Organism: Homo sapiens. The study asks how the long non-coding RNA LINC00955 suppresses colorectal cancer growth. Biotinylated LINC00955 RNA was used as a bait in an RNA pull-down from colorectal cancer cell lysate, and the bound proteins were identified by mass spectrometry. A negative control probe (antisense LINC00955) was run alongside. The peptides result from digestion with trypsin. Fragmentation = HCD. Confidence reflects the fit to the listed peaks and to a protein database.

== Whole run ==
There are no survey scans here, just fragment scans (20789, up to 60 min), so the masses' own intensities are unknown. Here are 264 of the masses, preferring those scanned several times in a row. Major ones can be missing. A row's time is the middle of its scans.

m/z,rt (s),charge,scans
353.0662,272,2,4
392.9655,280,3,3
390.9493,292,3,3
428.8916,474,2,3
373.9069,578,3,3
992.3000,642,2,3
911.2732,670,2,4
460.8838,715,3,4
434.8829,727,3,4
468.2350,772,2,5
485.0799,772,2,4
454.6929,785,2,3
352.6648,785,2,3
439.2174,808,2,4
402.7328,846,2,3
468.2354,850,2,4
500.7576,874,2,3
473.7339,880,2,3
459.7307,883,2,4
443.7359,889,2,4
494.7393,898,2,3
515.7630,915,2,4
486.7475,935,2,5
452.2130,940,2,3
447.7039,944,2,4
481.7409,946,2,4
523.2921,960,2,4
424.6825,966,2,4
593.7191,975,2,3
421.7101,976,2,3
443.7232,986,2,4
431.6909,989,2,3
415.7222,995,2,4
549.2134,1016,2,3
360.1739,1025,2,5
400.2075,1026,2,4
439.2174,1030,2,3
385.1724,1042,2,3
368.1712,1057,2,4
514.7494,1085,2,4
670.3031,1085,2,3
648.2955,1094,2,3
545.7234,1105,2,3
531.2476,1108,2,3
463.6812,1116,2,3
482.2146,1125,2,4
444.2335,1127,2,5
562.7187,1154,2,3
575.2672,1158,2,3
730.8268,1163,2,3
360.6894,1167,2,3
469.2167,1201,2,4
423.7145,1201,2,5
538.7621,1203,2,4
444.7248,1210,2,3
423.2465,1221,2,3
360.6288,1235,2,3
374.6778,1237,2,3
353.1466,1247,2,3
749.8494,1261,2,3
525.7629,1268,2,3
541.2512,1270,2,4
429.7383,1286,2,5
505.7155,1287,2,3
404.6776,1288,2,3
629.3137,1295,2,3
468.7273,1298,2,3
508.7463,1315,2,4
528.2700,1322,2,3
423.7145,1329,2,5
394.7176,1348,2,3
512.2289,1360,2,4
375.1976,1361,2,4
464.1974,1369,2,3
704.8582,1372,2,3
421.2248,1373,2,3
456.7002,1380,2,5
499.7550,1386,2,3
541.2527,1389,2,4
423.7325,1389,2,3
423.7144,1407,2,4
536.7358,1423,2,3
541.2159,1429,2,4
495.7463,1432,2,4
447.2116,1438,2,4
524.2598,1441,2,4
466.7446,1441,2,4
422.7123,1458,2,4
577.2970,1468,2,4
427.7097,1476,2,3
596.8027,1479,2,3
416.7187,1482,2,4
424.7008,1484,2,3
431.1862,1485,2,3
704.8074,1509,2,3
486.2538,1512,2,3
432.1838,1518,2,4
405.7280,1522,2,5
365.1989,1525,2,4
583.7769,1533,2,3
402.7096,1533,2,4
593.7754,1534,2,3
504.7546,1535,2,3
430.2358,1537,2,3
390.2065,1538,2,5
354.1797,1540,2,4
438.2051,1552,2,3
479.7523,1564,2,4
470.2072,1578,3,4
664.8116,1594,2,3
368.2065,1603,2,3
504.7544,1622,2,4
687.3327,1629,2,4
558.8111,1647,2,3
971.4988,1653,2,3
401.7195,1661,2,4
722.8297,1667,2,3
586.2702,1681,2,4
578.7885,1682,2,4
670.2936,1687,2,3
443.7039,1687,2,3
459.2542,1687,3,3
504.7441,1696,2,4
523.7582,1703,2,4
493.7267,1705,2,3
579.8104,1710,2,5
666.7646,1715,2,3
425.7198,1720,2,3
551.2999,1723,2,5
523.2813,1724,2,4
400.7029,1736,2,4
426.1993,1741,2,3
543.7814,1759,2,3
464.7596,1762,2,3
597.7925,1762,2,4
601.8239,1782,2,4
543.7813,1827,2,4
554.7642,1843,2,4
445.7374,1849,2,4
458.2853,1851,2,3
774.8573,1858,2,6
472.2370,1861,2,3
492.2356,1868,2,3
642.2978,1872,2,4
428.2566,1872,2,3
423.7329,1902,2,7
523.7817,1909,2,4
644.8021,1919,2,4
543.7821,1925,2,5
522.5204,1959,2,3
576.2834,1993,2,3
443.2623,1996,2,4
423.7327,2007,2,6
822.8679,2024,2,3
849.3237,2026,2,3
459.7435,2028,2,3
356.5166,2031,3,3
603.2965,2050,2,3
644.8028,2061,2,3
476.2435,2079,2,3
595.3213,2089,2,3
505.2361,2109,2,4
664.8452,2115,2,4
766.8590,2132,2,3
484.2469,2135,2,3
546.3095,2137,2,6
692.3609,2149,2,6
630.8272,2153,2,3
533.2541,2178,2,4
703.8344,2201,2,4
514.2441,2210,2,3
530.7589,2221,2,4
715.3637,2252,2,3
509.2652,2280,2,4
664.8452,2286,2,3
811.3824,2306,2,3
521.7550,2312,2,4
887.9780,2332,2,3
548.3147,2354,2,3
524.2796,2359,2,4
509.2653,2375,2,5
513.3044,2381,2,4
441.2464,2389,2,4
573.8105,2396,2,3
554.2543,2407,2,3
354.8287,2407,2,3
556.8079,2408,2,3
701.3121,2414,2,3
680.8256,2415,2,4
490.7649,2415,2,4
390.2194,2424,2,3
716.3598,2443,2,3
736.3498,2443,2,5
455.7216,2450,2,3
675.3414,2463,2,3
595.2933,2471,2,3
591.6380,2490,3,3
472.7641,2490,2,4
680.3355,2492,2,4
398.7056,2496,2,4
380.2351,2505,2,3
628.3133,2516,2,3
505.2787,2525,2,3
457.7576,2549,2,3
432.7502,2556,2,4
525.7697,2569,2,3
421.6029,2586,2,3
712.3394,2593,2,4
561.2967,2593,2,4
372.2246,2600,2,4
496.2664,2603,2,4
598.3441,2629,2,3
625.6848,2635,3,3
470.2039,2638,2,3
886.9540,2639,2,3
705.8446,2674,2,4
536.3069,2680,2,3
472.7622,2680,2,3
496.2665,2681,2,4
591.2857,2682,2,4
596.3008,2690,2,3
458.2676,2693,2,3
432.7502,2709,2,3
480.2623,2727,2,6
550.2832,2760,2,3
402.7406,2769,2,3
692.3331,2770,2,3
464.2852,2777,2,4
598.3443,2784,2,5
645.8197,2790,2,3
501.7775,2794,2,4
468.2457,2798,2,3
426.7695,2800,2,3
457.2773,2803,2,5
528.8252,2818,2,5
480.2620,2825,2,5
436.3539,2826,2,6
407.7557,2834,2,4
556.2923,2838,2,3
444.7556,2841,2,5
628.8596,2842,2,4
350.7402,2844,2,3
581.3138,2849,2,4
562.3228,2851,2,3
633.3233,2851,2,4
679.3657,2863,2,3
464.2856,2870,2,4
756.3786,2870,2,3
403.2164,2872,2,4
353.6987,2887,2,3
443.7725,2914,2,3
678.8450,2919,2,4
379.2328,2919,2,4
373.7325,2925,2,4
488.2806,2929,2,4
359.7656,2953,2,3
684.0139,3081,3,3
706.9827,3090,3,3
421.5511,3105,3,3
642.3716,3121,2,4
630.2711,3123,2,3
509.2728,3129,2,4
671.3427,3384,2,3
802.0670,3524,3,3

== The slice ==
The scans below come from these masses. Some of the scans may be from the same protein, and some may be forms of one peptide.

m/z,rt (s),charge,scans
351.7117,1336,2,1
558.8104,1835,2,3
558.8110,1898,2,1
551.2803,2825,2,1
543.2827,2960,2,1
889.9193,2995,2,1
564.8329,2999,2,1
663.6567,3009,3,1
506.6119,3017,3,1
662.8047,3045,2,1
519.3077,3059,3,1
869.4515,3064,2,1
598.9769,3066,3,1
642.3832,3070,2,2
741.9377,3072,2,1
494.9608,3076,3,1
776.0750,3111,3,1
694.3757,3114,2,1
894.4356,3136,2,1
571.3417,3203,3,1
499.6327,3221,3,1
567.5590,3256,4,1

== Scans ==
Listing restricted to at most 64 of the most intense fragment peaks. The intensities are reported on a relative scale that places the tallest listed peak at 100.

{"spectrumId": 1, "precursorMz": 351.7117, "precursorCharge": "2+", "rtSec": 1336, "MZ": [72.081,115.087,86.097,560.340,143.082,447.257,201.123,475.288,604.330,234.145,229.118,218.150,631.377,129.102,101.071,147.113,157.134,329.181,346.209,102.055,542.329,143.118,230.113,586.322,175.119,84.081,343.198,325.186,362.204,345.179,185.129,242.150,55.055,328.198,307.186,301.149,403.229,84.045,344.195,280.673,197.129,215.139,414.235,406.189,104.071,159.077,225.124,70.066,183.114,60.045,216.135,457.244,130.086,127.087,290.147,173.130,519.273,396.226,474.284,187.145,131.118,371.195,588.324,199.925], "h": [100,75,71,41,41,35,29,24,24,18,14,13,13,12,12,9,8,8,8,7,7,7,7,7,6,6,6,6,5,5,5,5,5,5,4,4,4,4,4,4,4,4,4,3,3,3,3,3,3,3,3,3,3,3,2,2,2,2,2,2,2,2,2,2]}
Peak annotations: 147.11 [y1+] | 218.15 [y2+] | 346.21 [y3+] | 447.26 [y4+] | 560.34 [y5+] | 280.67 [y5++] | 631.38 [y6+] | 143.08 [b2+] | 129.10 [y1-H2O+] | 130.09 [y1-NH3+] | 201.12 [y2-NH3+] | 328.20 [y3-H2O+] | 329.18 [y3-NH3+] | 542.33 [y5-H2O+] | 307.19 [y6-H2O++] | 115.09 [a2+] | 343.20 [precursor-NH3++] | 157.13 [AL-CO internal] | 185.13 [AL internal] | 187.15 [LT-CO internal] | 197.13 [LT-H2O internal] | 215.14 [LT internal] | 230.11 [TQ internal] | 301.15 [TQA internal] | 414.24 [ALTQ internal] | 84.05 [Q-NH3 immonium] | 84.08 [K-NH3 immonium] | 86.10 [L/I immonium] | 101.07 [Q immonium]
Top candidate: AALTQAK
Est. probability: 0.99
Protein: Splicing factor 45 (RBM17, Q96I25) (or a close relative)

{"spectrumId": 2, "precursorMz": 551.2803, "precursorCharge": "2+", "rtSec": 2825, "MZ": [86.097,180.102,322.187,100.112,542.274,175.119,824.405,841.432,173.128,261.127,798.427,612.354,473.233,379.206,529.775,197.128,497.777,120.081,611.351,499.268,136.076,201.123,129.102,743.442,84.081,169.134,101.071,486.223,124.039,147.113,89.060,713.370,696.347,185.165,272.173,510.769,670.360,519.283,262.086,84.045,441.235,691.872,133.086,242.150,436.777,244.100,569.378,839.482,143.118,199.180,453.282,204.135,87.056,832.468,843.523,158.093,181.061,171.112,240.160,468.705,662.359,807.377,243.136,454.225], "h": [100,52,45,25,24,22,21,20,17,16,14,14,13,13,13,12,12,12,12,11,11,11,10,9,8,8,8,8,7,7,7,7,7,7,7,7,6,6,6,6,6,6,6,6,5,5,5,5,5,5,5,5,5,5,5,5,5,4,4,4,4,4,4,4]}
Peak annotations: 175.12 [y1+] | 322.19 [y2+] | 379.21 [y3+] | 542.27 [y4+] | 713.37 [y5+] | 841.43 [y6+] | 261.13 [b2+] | 158.09 [y1-NH3+] | 696.35 [y5-NH3+] | 824.41 [y6-NH3+] | 486.22 [y7-NH3++] | 197.13 [b2-CH4SO+] | 519.28 [precursor-CH4SO++] | 84.05 [Q-NH3 immonium] | 86.10 [L/I immonium] | 101.07 [Q immonium] | 120.08 [F immonium] | 136.08 [Y immonium]
Top candidate: IM[Oxidation]QK[Carbamyl]YGFR
Est. probability: 0.90
Protein: Splicing factor 45 (RBM17, Q96I25)

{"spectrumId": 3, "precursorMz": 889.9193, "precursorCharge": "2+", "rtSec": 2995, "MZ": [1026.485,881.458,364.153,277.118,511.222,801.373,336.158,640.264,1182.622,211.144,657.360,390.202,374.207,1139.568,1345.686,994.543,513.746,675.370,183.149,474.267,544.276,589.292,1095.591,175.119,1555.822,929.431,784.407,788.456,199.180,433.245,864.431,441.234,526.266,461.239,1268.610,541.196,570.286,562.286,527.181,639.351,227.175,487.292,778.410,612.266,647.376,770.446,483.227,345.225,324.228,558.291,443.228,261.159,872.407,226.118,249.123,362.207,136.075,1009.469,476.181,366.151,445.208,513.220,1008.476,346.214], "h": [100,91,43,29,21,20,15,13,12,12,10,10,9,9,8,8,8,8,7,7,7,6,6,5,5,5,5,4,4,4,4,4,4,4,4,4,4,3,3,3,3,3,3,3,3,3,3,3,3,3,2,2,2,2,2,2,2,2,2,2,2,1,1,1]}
Peak annotations: 175.12 [y1+] | 345.23 [y3+] | 474.27 [y4+] | 589.29 [y5+] | 801.37 [y7+] | 872.41 [y8+] | 929.43 [y9+] | 1026.49 [y10+] | 513.75 [y10++] | 1139.57 [y11+] | 570.29 [y11++] | 1268.61 [y12+] | 364.15 [b3+] | 511.22 [b4+] | 640.26 [b5+] | 1008.48 [y10-H2O+] | 336.16 [a3+] | 483.23 [a4+] | 612.27 [a5+] | 183.15 [IP-CO internal] | 211.14 [IP internal] | 226.12 [PGA internal] | 249.12 [FE-CO internal] | 261.16 [IF internal] | 277.12 [FE internal] | 390.20 [IFE internal]
Top candidate: C[Trioxidation]VIFEIPGAPDDEAVR
Est. probability: 0.85
Protein: Splicing factor 45 (RBM17, Q96I25)

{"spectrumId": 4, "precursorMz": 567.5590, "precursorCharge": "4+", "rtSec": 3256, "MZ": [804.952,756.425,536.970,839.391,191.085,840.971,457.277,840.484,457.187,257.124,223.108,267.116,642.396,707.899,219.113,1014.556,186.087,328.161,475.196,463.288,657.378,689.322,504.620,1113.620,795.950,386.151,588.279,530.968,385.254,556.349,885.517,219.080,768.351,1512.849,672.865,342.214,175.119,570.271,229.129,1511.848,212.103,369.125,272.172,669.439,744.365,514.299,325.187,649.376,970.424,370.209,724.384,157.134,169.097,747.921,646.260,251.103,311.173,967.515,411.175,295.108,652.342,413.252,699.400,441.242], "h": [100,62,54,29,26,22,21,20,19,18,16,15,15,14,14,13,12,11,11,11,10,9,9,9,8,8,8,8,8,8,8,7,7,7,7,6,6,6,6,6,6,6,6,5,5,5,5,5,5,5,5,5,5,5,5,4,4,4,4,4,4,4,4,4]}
Peak annotations: 175.12 [y1+] | 272.17 [y2+] | 385.25 [y3+] | 514.30 [y4+] | 642.40 [y5+] | 885.52 [y7+] | 1014.56 [y8+] | 1113.62 [y9+] | 657.38 [y11++] | 707.90 [y12++] | 1511.85 [y13+] | 756.43 [y13++] | 504.62 [y13+++] | 804.95 [y14++] | 536.97 [y14+++] | 219.08 [b2+] | 475.20 [b6+] | 588.28 [b7+] | 370.21 [y6-H2O++] | 795.95 [y14-H2O++] | 386.15 [b5-H2O+] | 457.19 [b6-H2O+] | 570.27 [b7-H2O+] | 191.09 [a2+] | 169.10 [AP internal] | 186.09 [GGA internal] | 257.12 [GGAA internal] | 1512.85 [y13+ isotope]
Top candidate: SMGGAAIAPPTSLVEKDKELPR
Est. probability: 0.99
Protein: Splicing factor 45 (RBM17, Q96I25)

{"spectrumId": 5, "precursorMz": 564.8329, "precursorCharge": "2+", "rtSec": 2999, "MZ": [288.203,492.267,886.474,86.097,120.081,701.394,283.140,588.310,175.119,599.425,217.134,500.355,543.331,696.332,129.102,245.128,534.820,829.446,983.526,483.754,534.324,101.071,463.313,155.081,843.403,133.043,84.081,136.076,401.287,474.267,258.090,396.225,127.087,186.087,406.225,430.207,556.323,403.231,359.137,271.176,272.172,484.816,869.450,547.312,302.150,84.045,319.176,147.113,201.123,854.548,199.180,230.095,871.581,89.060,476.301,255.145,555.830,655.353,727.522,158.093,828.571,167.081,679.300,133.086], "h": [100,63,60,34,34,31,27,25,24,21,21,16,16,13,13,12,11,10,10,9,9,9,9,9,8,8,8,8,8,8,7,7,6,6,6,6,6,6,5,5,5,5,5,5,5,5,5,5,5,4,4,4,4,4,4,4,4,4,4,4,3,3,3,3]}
Peak annotations: 175.12 [y1+] | 288.20 [y2+] | 401.29 [y3+] | 500.36 [y4+] | 599.43 [y5+] | 484.82 [y8++] | 258.09 [b2+] | 359.14 [b3+] | 158.09 [y1-NH3+] | 271.18 [y2-NH3+] | 854.55 [y7-NH3+] | 476.30 [y8-NH3++] | 133.04 [a1+] | 230.10 [a2+] | 555.83 [precursor-H2O++] | 556.32 [precursor-NH3++] | 86.10 [L/I immonium]
Top candidate: C[Carbamidomethyl]PTK[Carbamyl]VVLLR
Est. probability: 0.90
Protein: Splicing factor 45 (RBM17, Q96I25)

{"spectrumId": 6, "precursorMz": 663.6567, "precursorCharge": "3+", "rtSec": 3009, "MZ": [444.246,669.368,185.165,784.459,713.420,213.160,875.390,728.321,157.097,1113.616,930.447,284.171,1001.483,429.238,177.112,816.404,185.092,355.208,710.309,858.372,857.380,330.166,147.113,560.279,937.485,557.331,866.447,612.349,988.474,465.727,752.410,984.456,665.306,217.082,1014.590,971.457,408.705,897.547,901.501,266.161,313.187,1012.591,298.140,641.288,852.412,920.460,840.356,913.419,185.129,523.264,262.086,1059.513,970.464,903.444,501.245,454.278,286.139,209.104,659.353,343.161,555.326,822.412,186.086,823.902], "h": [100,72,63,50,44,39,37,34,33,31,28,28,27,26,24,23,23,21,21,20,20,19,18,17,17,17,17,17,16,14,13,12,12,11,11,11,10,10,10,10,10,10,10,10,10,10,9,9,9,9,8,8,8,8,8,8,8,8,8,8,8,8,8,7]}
Peak annotations: 147.11 [y1+] | 284.17 [y2+] | 355.21 [y3+] | 454.28 [y4+] | 555.33 [y5+] | 612.35 [y6+] | 669.37 [y7+] | 816.40 [y8+] | 408.71 [y8++] | 930.45 [y9+] | 465.73 [y9++] | 1001.48 [y10+] | 501.25 [y10++] | 823.90 [y16++] | 852.41 [y17++] | 185.09 [b2+] | 286.14 [b3+] | 343.16 [b4+] | 641.29 [b7+] | 728.32 [b8+] | 875.39 [b9+] | 988.47 [b10+] | 1059.51 [b11+] | 266.16 [y2-H2O+] | 752.41 [y8-CH4SO+] | 866.45 [y9-CH4SO+] | 913.42 [y9-NH3+] | 937.49 [y10-CH4SO+] | 984.46 [y10-NH3+] | 710.31 [b8-H2O+] | 857.38 [b9-H2O+] | 970.46 [b10-H2O+] | 157.10 [a2+] | 185.13 [LA internal] | 186.09 [AN internal] | 209.10 [AH internal] | 262.09 [NM[Oxidation] internal]
Top candidate: SPTGPSNSFLANM[Oxidation]GGTVAHK
Est. probability: 0.98
Protein: Splicing factor 45 (RBM17, Q96I25)

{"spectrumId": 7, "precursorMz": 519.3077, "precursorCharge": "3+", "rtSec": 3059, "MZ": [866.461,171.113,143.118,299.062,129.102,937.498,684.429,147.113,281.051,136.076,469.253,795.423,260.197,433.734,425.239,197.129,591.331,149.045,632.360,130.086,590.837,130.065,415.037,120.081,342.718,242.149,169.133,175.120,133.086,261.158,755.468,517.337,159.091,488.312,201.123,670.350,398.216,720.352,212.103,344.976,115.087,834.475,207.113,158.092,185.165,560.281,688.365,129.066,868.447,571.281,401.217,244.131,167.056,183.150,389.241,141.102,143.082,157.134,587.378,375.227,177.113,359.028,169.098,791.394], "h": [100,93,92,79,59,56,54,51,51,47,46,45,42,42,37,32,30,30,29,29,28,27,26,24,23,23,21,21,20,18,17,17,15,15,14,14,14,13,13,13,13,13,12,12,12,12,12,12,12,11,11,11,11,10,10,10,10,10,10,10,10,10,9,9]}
Peak annotations: 147.11 [y1+] | 260.20 [y2+] | 375.23 [y3+] | 488.31 [y4+] | 587.38 [y5+] | 684.43 [y6+] | 342.72 [y6++] | 755.47 [y7+] | 401.22 [b3+] | 688.37 [b6+] | 129.10 [y1-H2O+] | 130.09 [y1-NH3+] | 571.28 [b5-H2O+] | 670.35 [b6-H2O+]
Top candidate: TK[Carbamyl]QSTVLAPVIDLK
Est. probability: 0.70
Competing matches: [Carbamyl]-TKQSTVLAPVIDLK (prob. 0.15)
Localization is not certain.
Protein: Splicing factor 45 (RBM17, Q96I25)

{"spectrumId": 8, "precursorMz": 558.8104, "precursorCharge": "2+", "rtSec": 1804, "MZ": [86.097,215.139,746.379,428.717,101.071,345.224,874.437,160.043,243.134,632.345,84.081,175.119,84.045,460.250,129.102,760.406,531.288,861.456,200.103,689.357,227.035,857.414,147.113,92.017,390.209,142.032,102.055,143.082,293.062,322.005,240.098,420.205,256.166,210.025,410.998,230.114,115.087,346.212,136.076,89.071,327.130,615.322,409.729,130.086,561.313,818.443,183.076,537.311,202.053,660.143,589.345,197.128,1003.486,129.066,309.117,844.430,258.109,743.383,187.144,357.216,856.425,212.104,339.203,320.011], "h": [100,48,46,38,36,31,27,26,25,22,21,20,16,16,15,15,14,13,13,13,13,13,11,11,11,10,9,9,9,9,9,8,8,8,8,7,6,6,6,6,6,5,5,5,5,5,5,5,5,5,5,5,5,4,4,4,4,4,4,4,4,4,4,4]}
Relative to scan 1, this peptide measures about 414.20 Da heavier. The peaks in common include that scan's b2+. Moved by the same mass: scan 1's y1+ to 561.31 (y4+ here), y2+ to 632.35 (y5+ here), y3+ to 760.41 (y6+ here), y4+ to 861.46 (y7+ here).
Peak annotations: 175.12 [y1+] | 390.21 [y3+] | 561.31 [y4+] | 632.35 [y5+] | 760.41 [y6+] | 861.46 [y7+] | 143.08 [b2+] | 256.17 [b3+] | 357.22 [b4+] | 615.32 [y5-NH3+] | 743.38 [y6-NH3+] | 844.43 [y7-NH3+] | 339.20 [b4-H2O+] | 115.09 [a2+] | 84.05 [Q-NH3 immonium] | 86.10 [L/I immonium] | 101.07 [Q immonium]
Top candidate: AALTQAK[Carbamyl]SQR
Est. probability: 0.90
Protein: Splicing factor 45 (RBM17, Q96I25)

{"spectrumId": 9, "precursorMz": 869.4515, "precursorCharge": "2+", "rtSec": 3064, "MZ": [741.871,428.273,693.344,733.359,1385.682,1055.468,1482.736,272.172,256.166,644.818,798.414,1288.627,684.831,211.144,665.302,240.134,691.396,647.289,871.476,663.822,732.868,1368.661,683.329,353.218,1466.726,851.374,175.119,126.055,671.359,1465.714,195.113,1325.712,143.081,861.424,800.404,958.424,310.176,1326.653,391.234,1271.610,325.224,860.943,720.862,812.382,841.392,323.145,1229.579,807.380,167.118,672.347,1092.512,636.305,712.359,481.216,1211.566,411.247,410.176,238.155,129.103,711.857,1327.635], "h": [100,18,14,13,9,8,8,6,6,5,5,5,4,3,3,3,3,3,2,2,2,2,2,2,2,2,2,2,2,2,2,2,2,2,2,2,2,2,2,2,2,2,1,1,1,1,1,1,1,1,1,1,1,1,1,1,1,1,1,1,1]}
Peak annotations: 175.12 [y1+] | 272.17 [y2+] | 428.27 [y3+] | 671.36 [y5+] | 800.40 [y6+] | 1092.51 [y8+] | 1288.63 [y10+] | 644.82 [y10++] | 1385.68 [y11+] | 693.34 [y11++] | 1482.74 [y12+] | 741.87 [y12++] | 798.41 [y13++] | 143.08 [b2+] | 256.17 [b3+] | 353.22 [b4+] | 1466.73 [b13+] | 411.25 [y3-NH3+] | 1271.61 [y10-NH3+] | 636.31 [y10-NH3++] | 1368.66 [y11-NH3+] | 684.83 [y11-NH3++] | 1465.71 [y12-NH3+] | 732.87 [y12-H2O++] | 733.36 [y12-NH3++] | 238.16 [b3-H2O+] | 325.22 [a4+] | 860.94 [precursor-NH3++] | 167.12 [PP-CO internal] | 195.11 [PP internal] | 211.14 [IP internal] | 391.23 [PPPV internal]
Top candidate: AAIPPPVYEEQDRPR
Est. probability: 0.99
Protein: Splicing factor 45 (RBM17, Q96I25)

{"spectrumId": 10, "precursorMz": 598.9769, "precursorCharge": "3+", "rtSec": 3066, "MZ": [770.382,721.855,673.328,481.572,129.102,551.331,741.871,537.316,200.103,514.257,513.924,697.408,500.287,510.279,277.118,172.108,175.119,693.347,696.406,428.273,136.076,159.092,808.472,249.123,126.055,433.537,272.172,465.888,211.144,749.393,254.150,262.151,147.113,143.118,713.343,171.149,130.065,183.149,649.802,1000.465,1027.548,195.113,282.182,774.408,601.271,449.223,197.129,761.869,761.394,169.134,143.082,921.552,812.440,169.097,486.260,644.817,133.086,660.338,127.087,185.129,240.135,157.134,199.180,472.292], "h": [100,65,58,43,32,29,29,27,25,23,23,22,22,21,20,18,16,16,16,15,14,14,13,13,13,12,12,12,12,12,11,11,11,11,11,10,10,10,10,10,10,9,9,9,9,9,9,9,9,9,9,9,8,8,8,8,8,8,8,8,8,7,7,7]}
Peak annotations: 175.12 [y1+] | 272.17 [y2+] | 428.27 [y3+] | 673.33 [y10++] | 721.86 [y11++] | 770.38 [y12++] | 513.92 [y12+++] | 143.08 [b2+] | 713.34 [y11-NH3++] | 761.87 [y12-NH3++] | 282.18 [AIP internal] | 136.08 [Y immonium] | 514.26 [y12+++ isotope]
Top candidate: AAIPPPVYEEQD[Carbamidomethyl]RPR
Est. probability: 0.25
Competing matches: AAIPPPVYE[Carbamidomethyl]EQDRPR (prob. 0.25); AAIPPPVYEE[Carbamidomethyl]QDRPR (prob. 0.25)
Localization is not certain.
Protein: Splicing factor 45 (RBM17, Q96I25), if the peptide is right

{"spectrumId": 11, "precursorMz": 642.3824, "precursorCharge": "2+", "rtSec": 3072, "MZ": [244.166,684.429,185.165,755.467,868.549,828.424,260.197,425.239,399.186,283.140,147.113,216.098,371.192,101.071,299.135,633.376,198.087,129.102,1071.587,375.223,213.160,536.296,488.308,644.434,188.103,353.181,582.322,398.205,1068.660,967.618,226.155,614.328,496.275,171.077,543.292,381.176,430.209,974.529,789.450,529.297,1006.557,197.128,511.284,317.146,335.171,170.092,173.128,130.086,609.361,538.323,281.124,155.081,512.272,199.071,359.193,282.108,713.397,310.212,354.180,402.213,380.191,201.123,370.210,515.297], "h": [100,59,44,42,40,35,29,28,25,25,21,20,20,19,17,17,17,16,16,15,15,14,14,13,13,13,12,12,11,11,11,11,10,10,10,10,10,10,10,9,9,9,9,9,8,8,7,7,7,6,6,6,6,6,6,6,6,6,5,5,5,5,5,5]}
Peak annotations: 147.11 [y1+] | 260.20 [y2+] | 375.22 [y3+] | 488.31 [y4+] | 684.43 [y6+] | 755.47 [y7+] | 868.55 [y8+] | 967.62 [y9+] | 1068.66 [y10+] | 216.10 [b2+] | 317.15 [b3+] | 529.30 [b5+] | 129.10 [y1-H2O+] | 130.09 [y1-NH3+] | 198.09 [b2-H2O+] | 199.07 [b2-NH3+] | 299.14 [b3-H2O+] | 398.21 [b4-H2O+] | 399.19 [b4-NH3+] | 511.28 [b5-H2O+] | 512.27 [b5-NH3+] | 582.32 [b6-H2O+] | 1006.56 [b10-H2O+] | 101.07 [a1+] | 188.10 [a2+] | 633.38 [precursor-H2O++] | 173.13 [TV-CO internal] | 197.13 [PV internal] | 201.12 [TV internal] | 425.24 [PVID internal] | 538.32 [PVIDL internal]
Top candidate: QSTVLAPVIDLK
Est. probability: 0.99
Protein: Splicing factor 45 (RBM17, Q96I25)
Another precursor seems to contribute: IVPGQFLAVDPK, charge 2, m/z 642.37; its peaks: 213.16 [b2+] | 244.17 [y2+] | 310.21 [b3+] | 359.19 [y3+] | 789.45 [y7+] | 974.53 [y9+] | 1071.59 [y10+]

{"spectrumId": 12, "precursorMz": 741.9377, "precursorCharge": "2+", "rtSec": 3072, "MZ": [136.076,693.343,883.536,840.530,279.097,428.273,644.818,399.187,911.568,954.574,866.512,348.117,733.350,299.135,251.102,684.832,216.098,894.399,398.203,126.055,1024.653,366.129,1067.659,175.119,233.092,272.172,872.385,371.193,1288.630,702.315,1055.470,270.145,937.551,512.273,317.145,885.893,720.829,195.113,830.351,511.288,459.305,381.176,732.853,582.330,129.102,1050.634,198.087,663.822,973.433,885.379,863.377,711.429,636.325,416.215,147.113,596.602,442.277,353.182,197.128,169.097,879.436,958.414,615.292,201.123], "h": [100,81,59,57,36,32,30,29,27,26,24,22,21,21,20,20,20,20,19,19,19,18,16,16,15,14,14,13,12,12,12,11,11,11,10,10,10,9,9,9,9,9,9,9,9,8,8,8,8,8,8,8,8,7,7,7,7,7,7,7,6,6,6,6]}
Against scan 11, the neutral mass is about 199.11 Da heavier. Shared peaks include scan 11's b2+ and b3+. Shifted by that mass: scan 11's y2+ to 459.31 (y3+ here), y6+ to 883.54 (y7+ here), y7+ to 954.57 (y8+ here), y8+ to 1067.66 (y9+ here).
Peak annotations: 175.12 [y1+] | 459.31 [y3+] | 883.54 [y7+] | 442.28 [y7++] | 954.57 [y8+] | 1067.66 [y9+] | 216.10 [b2+] | 317.15 [b3+] | 416.22 [b4+] | 866.51 [y7-NH3+] | 937.55 [y8-NH3+] | 1050.63 [y9-NH3+] | 198.09 [b2-H2O+] | 299.14 [b3-H2O+] | 398.20 [b4-H2O+] | 399.19 [b4-NH3+] | 511.29 [b5-H2O+] | 512.27 [b5-NH3+] | 582.33 [b6-H2O+]
Top candidate: QSTVLAPVIDLK[Carbamyl]R
Est. probability: 0.90
Protein: Splicing factor 45 (RBM17, Q96I25)

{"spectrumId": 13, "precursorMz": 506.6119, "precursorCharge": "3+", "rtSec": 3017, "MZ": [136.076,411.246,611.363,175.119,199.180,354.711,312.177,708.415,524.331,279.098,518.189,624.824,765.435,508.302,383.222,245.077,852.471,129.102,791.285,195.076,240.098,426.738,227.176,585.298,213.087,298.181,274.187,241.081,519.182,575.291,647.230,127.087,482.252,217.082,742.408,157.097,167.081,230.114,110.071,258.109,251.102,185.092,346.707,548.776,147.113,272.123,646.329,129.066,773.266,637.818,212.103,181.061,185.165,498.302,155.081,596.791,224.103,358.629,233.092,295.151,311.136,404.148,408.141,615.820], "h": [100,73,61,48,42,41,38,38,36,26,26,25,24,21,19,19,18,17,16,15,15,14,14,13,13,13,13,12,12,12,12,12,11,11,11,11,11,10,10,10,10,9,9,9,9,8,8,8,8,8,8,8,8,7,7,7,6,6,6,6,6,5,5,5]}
Peak annotations: 147.11 [y1+] | 596.79 [y11++] | 646.33 [y12++] | 227.18 [b2+] | 129.10 [y1-H2O+] | 637.82 [y12-NH3++] | 548.78 [b11-NH3++] | 199.18 [a2+]
Top candidate: IIVGDATEKDASK[Carbamyl]K
Est. probability: 0.25
Competing matches: IIVGDATEK[Carbamyl]DASKK (prob. 0.10)
Localization is not certain.
Protein: Splicing factor 45 (RBM17, Q96I25), if the peptide is right

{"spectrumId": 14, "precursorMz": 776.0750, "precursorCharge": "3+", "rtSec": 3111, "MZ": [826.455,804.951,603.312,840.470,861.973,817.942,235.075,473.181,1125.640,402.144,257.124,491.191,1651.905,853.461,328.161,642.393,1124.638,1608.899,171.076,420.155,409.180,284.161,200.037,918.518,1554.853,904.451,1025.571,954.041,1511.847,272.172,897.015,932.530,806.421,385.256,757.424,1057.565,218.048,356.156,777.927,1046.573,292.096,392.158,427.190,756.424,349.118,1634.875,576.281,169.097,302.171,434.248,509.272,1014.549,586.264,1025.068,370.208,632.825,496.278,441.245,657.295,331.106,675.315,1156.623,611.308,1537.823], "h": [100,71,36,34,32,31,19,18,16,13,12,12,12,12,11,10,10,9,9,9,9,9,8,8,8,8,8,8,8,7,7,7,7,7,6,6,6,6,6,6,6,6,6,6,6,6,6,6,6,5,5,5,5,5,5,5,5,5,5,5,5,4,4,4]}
Against scan 4, the neutral mass is about 59.00 Da heavier. Recurring here: that scan's y2+, y3+ and y5+.
Peak annotations: 272.17 [y2+] | 385.26 [y3+] | 642.39 [y5+] | 757.42 [y6+] | 1057.57 [y8+] | 1156.62 [y9+] | 1554.85 [y13+] | 777.93 [y13++] | 1651.91 [y14+] | 826.46 [y14++] | 861.97 [y15++] | 918.52 [y16++] | 954.04 [y17++] | 1046.57 [y20++] | 235.08 [b2+] | 292.10 [b3+] | 349.12 [b4+] | 420.16 [b5+] | 491.19 [b6+] | 675.32 [b8+] | 370.21 [y6-H2O++] | 1537.82 [y13-NH3+] | 1634.88 [y14-NH3+] | 817.94 [y14-NH3++] | 853.46 [y15-NH3++] | 171.08 [b2-CH4SO+] | 331.11 [b4-H2O+] | 356.16 [b5-CH4SO+] | 402.14 [b5-H2O+] | 473.18 [b6-H2O+] | 586.26 [b7-H2O+] | 392.16 [a5+] | 169.10 [AP internal] | 257.12 [GGAA internal] | 284.16 [TSL-H2O internal] | 302.17 [TSL internal] | 496.28 [PPTSL internal]
Top candidate: SM[Oxidation]GGAAIAPPTSLVEK[Carbamyl]DKELPR
Est. probability: 0.85
Protein: Splicing factor 45 (RBM17, Q96I25)

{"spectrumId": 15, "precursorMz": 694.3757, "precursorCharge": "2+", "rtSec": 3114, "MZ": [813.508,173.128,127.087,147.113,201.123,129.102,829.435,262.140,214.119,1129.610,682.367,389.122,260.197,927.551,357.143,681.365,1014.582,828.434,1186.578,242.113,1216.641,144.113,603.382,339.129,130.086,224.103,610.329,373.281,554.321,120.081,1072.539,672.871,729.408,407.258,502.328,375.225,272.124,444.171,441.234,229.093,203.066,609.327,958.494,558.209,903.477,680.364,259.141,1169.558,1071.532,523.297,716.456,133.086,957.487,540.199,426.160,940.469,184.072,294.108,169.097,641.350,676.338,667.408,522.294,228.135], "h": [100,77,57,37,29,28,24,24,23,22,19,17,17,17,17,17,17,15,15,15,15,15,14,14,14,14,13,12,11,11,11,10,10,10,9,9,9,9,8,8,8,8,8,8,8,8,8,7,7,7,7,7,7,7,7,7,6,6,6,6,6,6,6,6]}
Peak annotations: 147.11 [y1+] | 260.20 [y2+] | 373.28 [y3+] | 502.33 [y4+] | 716.46 [y6+] | 813.51 [y7+] | 407.26 [y7++] | 927.55 [y8+] | 1014.58 [y9+] | 1129.61 [y10+] | 1216.64 [y11+] | 259.14 [b2+] | 129.10 [y1-H2O+] | 130.09 [y1-NH3+] | 242.11 [b2-NH3+] | 357.14 [b3-NH3+] | 444.17 [b4-NH3+] | 144.11 [a1+] | 441.23 [PLTE internal] | 554.32 [PLTEI internal]
Top candidate: K[Carbamyl]SDSNPLTEILK
Est. probability: 0.80
Competing matches: [Carbamyl]-KSDSNPLTEILK (prob. 0.10)
Localization is not certain.
Protein: Splicing factor 45 (RBM17, Q96I25)

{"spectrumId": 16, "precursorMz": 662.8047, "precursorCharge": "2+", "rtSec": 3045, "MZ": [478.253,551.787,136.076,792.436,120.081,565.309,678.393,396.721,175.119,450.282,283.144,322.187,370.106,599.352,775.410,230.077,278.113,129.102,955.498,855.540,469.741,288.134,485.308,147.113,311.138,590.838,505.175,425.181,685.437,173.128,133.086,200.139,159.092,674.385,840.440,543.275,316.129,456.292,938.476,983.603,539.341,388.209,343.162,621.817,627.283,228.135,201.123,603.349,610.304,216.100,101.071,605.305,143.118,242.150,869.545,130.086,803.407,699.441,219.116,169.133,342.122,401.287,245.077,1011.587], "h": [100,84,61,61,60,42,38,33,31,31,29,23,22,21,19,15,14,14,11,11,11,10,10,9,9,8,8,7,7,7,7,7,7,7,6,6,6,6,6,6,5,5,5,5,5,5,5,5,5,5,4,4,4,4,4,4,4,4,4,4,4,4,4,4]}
Peak annotations: 175.12 [y1+] | 322.19 [y2+] | 450.28 [y3+] | 565.31 [y4+] | 678.39 [y5+] | 792.44 [y6+] | 396.72 [y6++] | 955.50 [y7+] | 478.25 [y7++] | 551.79 [y8++] | 627.28 [y9++] | 370.11 [b3+] | 775.41 [y6-NH3+] | 388.21 [y6-NH3++] | 938.48 [y7-NH3+] | 469.74 [y7-NH3++] | 543.28 [y8-NH3++] | 200.14 [NL-CO internal] | 228.14 [NL internal] | 278.11 [YN internal] | 283.14 [FY-CO internal] | 311.14 [FY internal] | 343.16 [NLD internal] | 425.18 [FYN internal] | 120.08 [F immonium] | 136.08 [Y immonium]
Top candidate: AC[Trioxidation]FYNLDKFR
Est. probability: 0.90
Protein: Splicing factor 45 (RBM17, Q96I25)

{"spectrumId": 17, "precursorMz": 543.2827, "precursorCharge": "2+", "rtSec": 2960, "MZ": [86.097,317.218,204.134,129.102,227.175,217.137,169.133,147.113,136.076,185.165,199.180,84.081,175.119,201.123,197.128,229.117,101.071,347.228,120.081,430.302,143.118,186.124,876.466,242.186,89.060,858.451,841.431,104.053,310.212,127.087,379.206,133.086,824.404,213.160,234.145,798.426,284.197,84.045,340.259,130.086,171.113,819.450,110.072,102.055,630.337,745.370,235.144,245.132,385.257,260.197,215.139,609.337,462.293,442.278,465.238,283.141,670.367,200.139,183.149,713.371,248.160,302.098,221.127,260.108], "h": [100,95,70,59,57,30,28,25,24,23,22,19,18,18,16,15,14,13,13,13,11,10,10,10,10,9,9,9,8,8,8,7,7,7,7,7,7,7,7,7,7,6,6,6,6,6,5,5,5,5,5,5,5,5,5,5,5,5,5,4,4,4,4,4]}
Peak annotations: 175.12 [y1+] | 379.21 [y3+] | 713.37 [y5+] | 841.43 [y6+] | 245.13 [b2+] | 824.40 [y6-NH3+] | 217.14 [a2+] | 84.05 [Q-NH3 immonium] | 86.10 [L/I immonium] | 101.07 [Q immonium] | 104.05 [M immonium] | 120.08 [F immonium] | 136.08 [Y immonium]
Top candidate: IMQK[Carbamyl]YGFR
Est. probability: 0.45
Protein: Splicing factor 45 (RBM17, Q96I25), if the peptide is right

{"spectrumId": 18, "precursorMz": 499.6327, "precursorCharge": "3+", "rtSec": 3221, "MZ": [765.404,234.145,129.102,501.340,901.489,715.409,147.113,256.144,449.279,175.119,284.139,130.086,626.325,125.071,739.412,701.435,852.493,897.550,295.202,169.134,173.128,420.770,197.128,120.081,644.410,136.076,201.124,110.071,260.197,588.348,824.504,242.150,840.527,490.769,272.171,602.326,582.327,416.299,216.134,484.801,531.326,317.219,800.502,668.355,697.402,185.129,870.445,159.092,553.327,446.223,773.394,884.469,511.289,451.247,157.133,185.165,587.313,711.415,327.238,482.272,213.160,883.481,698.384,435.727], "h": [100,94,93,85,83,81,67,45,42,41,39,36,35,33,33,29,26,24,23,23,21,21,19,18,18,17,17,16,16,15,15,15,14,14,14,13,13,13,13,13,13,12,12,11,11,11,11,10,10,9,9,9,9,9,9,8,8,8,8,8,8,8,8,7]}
Peak annotations: 175.12 [y1+] | 416.30 [y3+] | 588.35 [y4+] | 701.44 [y5+] | 800.50 [y6+] | 897.55 [y7+] | 449.28 [y7++] | 484.80 [y8++] | 511.29 [b5-H2O+] | 582.33 [b6-H2O+]
Top candidate: QSTVLAPVID[Carbamidomethyl]LKR
Est. probability: 0.35
Protein: Splicing factor 45 (RBM17, Q96I25), if the peptide is right

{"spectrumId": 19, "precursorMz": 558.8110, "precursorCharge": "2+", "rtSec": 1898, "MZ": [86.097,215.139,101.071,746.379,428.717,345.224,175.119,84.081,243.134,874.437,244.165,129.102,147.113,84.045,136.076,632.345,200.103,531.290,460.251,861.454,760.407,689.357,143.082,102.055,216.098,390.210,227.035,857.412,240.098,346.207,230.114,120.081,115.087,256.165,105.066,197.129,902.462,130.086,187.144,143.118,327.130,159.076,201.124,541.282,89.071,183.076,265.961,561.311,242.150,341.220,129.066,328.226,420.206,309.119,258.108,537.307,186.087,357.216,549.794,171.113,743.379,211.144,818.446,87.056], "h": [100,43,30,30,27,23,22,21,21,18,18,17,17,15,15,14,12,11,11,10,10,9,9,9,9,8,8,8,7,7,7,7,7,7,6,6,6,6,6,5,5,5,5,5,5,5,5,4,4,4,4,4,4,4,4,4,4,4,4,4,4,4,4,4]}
The same precursor as scan 8, but 2 min later. Recurring here: that scan's b3+, b4+, y1+, y3+, y4+, y5+, y6+ and y7+.
Peak annotations: 175.12 [y1+] | 390.21 [y3+] | 561.31 [y4+] | 632.35 [y5+] | 760.41 [y6+] | 861.45 [y7+] | 143.08 [b2+] | 256.17 [b3+] | 357.22 [b4+] | 743.38 [y6-NH3+] | 115.09 [a2+] | 84.05 [Q-NH3 immonium] | 86.10 [L/I immonium] | 101.07 [Q immonium]
Top candidate: AALTQAK[Carbamyl]SQR
Est. probability: 0.90
Protein: Splicing factor 45 (RBM17, Q96I25)

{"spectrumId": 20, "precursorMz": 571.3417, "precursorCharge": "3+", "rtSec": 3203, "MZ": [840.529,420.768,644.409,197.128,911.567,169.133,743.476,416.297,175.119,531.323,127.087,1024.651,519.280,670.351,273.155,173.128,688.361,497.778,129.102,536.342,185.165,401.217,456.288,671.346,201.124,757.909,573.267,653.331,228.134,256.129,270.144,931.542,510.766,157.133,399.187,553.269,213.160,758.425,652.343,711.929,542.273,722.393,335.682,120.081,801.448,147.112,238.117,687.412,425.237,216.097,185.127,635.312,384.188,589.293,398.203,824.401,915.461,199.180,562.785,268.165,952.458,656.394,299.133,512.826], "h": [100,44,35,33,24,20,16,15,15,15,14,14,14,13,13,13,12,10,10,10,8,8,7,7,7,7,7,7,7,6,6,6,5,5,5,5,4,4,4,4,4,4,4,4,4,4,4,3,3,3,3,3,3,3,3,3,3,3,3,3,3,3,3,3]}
Peak annotations: 175.12 [y1+] | 416.30 [y3+] | 531.32 [y4+] | 644.41 [y5+] | 743.48 [y6+] | 840.53 [y7+] | 420.77 [y7++] | 911.57 [y8+] | 456.29 [y8++] | 1024.65 [y9+] | 512.83 [y9++] | 273.16 [b2+] | 401.22 [b3+] | 589.29 [b5+] | 688.36 [b6+] | 801.45 [b7+] | 256.13 [b2-NH3+] | 384.19 [b3-NH3+] | 670.35 [b6-H2O+] | 335.68 [b6-H2O++] | 157.13 [LA-CO internal] | 169.13 [PV-CO internal] | 173.13 [TV-CO internal] | 185.13 [LA internal] | 185.17 [VL-CO internal] | 197.13 [PV internal] | 201.12 [TV internal] | 213.16 [VL internal] | 216.10 [QS internal] | 268.17 [APV internal] | 425.24 [PVID internal]
Top candidate: [Carbamyl]-TKQSTVLAPVIDLKR
Est. probability: 0.45
Competing matches: TK[Carbamyl]QSTVLAPVIDLKR (prob. 0.40)
Localization is not certain.
Protein: Splicing factor 45 (RBM17, Q96I25)

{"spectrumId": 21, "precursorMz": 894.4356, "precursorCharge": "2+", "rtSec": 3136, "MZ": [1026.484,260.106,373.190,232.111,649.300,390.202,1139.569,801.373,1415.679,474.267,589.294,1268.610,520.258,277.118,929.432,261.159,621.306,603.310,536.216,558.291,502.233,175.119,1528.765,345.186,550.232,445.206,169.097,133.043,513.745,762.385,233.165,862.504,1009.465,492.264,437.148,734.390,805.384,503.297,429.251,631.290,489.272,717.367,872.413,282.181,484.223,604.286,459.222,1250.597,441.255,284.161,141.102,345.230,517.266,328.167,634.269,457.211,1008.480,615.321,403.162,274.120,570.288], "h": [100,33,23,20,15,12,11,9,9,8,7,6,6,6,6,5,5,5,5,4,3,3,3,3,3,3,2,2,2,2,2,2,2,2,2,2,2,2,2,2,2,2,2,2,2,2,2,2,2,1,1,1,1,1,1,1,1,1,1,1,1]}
Relative to scan 3, this peptide measures about 9.03 Da heavier. Recurring here: that scan's y7+, y8+, y9+, y10+, y10++, y11+, y11++ and y12+. Moved by the same mass: scan 3's b3+ to 373.19, b4+ to 520.26, b5+ to 649.30.
Peak annotations: 175.12 [y1+] | 474.27 [y4+] | 589.29 [y5+] | 801.37 [y7+] | 872.41 [y8+] | 929.43 [y9+] | 1026.48 [y10+] | 513.75 [y10++] | 1139.57 [y11+] | 570.29 [y11++] | 1268.61 [y12+] | 1415.68 [y13+] | 1528.77 [y14+] | 260.11 [b2+] | 373.19 [b3+] | 520.26 [b4+] | 649.30 [b5+] | 762.39 [b6+] | 1008.48 [y10-H2O+] | 1009.47 [y10-NH3+] | 1250.60 [y12-H2O+] | 631.29 [b5-H2O+] | 133.04 [a1+] | 232.11 [a2+] | 492.26 [a4+] | 621.31 [a5+] | 734.39 [a6+] | 141.10 [AP-CO internal] | 169.10 [AP internal] | 233.17 [IF-CO internal] | 261.16 [IF internal] | 277.12 [FE internal] | 390.20 [IFE internal] | 489.27 [VIFE internal]
Top candidate: C[Carbamidomethyl]VIFEIPGAPDDEAVR
Est. probability: 0.99
Protein: Splicing factor 45 (RBM17, Q96I25)

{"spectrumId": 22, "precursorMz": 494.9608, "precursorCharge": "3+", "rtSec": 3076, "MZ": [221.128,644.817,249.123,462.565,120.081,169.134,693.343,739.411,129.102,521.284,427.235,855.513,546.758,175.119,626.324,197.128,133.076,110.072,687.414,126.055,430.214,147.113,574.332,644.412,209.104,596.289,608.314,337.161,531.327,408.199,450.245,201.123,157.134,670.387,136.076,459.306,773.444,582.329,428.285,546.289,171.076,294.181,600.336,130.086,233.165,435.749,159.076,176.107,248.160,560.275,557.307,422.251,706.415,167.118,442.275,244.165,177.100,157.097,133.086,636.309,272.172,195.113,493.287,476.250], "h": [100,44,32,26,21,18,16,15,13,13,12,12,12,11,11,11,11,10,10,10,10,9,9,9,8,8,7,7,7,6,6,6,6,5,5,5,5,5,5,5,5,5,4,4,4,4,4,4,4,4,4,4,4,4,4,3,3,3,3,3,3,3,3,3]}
Peak annotations: 175.12 [y1+] | 459.31 [y3+] | 574.33 [y4+] | 687.41 [y5+] | 442.28 [y7++] | 600.34 [b6+] | 557.31 [y4-NH3+] | 670.39 [y5-NH3+] | 582.33 [b6-H2O+]
Top candidate: QSTVLAPVIDLK[Carbamyl]R
Est. probability: 0.40
Protein: Splicing factor 45 (RBM17, Q96I25), if the peptide is right

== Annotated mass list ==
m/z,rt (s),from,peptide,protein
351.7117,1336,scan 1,AALTQAK,RBM17 (or a close relative)
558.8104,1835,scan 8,AALTQAK[Carbamyl]SQR,RBM17
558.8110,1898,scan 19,AALTQAK[Carbamyl]SQR,RBM17
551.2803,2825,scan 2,IM[Oxidation]QK[Carbamyl]YGFR,RBM17
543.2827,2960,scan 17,IMQK[Carbamyl]YGFR (only a guess),"RBM17, if the peptide is right"
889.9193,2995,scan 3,C[Trioxidation]VIFEIPGAPDDEAVR,RBM17
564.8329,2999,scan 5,C[Carbamidomethyl]PTK[Carbamyl]VVLLR,RBM17
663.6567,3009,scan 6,SPTGPSNSFLANM[Oxidation]GGTVAHK,RBM17
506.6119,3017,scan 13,IIVGDATEKDASK[Carbamyl]K (only a guess),"RBM17, if the peptide is right"
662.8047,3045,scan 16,AC[Trioxidation]FYNLDKFR,RBM17
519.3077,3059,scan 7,TK[Carbamyl]QSTVLAPVIDLK (site uncertain),RBM17
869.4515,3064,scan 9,AAIPPPVYEEQDRPR,RBM17
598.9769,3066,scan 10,AAIPPPVYEEQD[Carbamidomethyl]RPR (only a guess),"RBM17, if the peptide is right"
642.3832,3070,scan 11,QSTVLAPVIDLK,RBM17
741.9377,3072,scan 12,QSTVLAPVIDLK[Carbamyl]R,RBM17
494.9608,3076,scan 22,QSTVLAPVIDLK[Carbamyl]R (only a guess),"RBM17, if the peptide is right"
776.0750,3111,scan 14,SM[Oxidation]GGAAIAPPTSLVEK[Carbamyl]DKELPR,RBM17
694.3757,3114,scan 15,K[Carbamyl]SDSNPLTEILK (site uncertain),RBM17
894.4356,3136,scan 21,C[Carbamidomethyl]VIFEIPGAPDDEAVR,RBM17
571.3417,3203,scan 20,[Carbamyl]-TKQSTVLAPVIDLKR (site uncertain),RBM17
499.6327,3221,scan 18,QSTVLAPVID[Carbamidomethyl]LKR (only a guess),"RBM17, if the peptide is right"
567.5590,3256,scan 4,SMGGAAIAPPTSLVEKDKELPR,RBM17

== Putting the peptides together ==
- Scans 1, 2, 3, 4, 5, 6, 7, 8, 9, 11, 12, 14, 15, 16, 19, 20 and 21: 14 peptides of Splicing factor 45 (RBM17, Q96I25). These scans cover residues 35-59, 169-190, 207-249, 290-310, 339-354 and 384-393 of its 401 residues. 1 of the peptides could also come from a close relative. Scans 10, 13, 17, 18 and 22 may belong here too.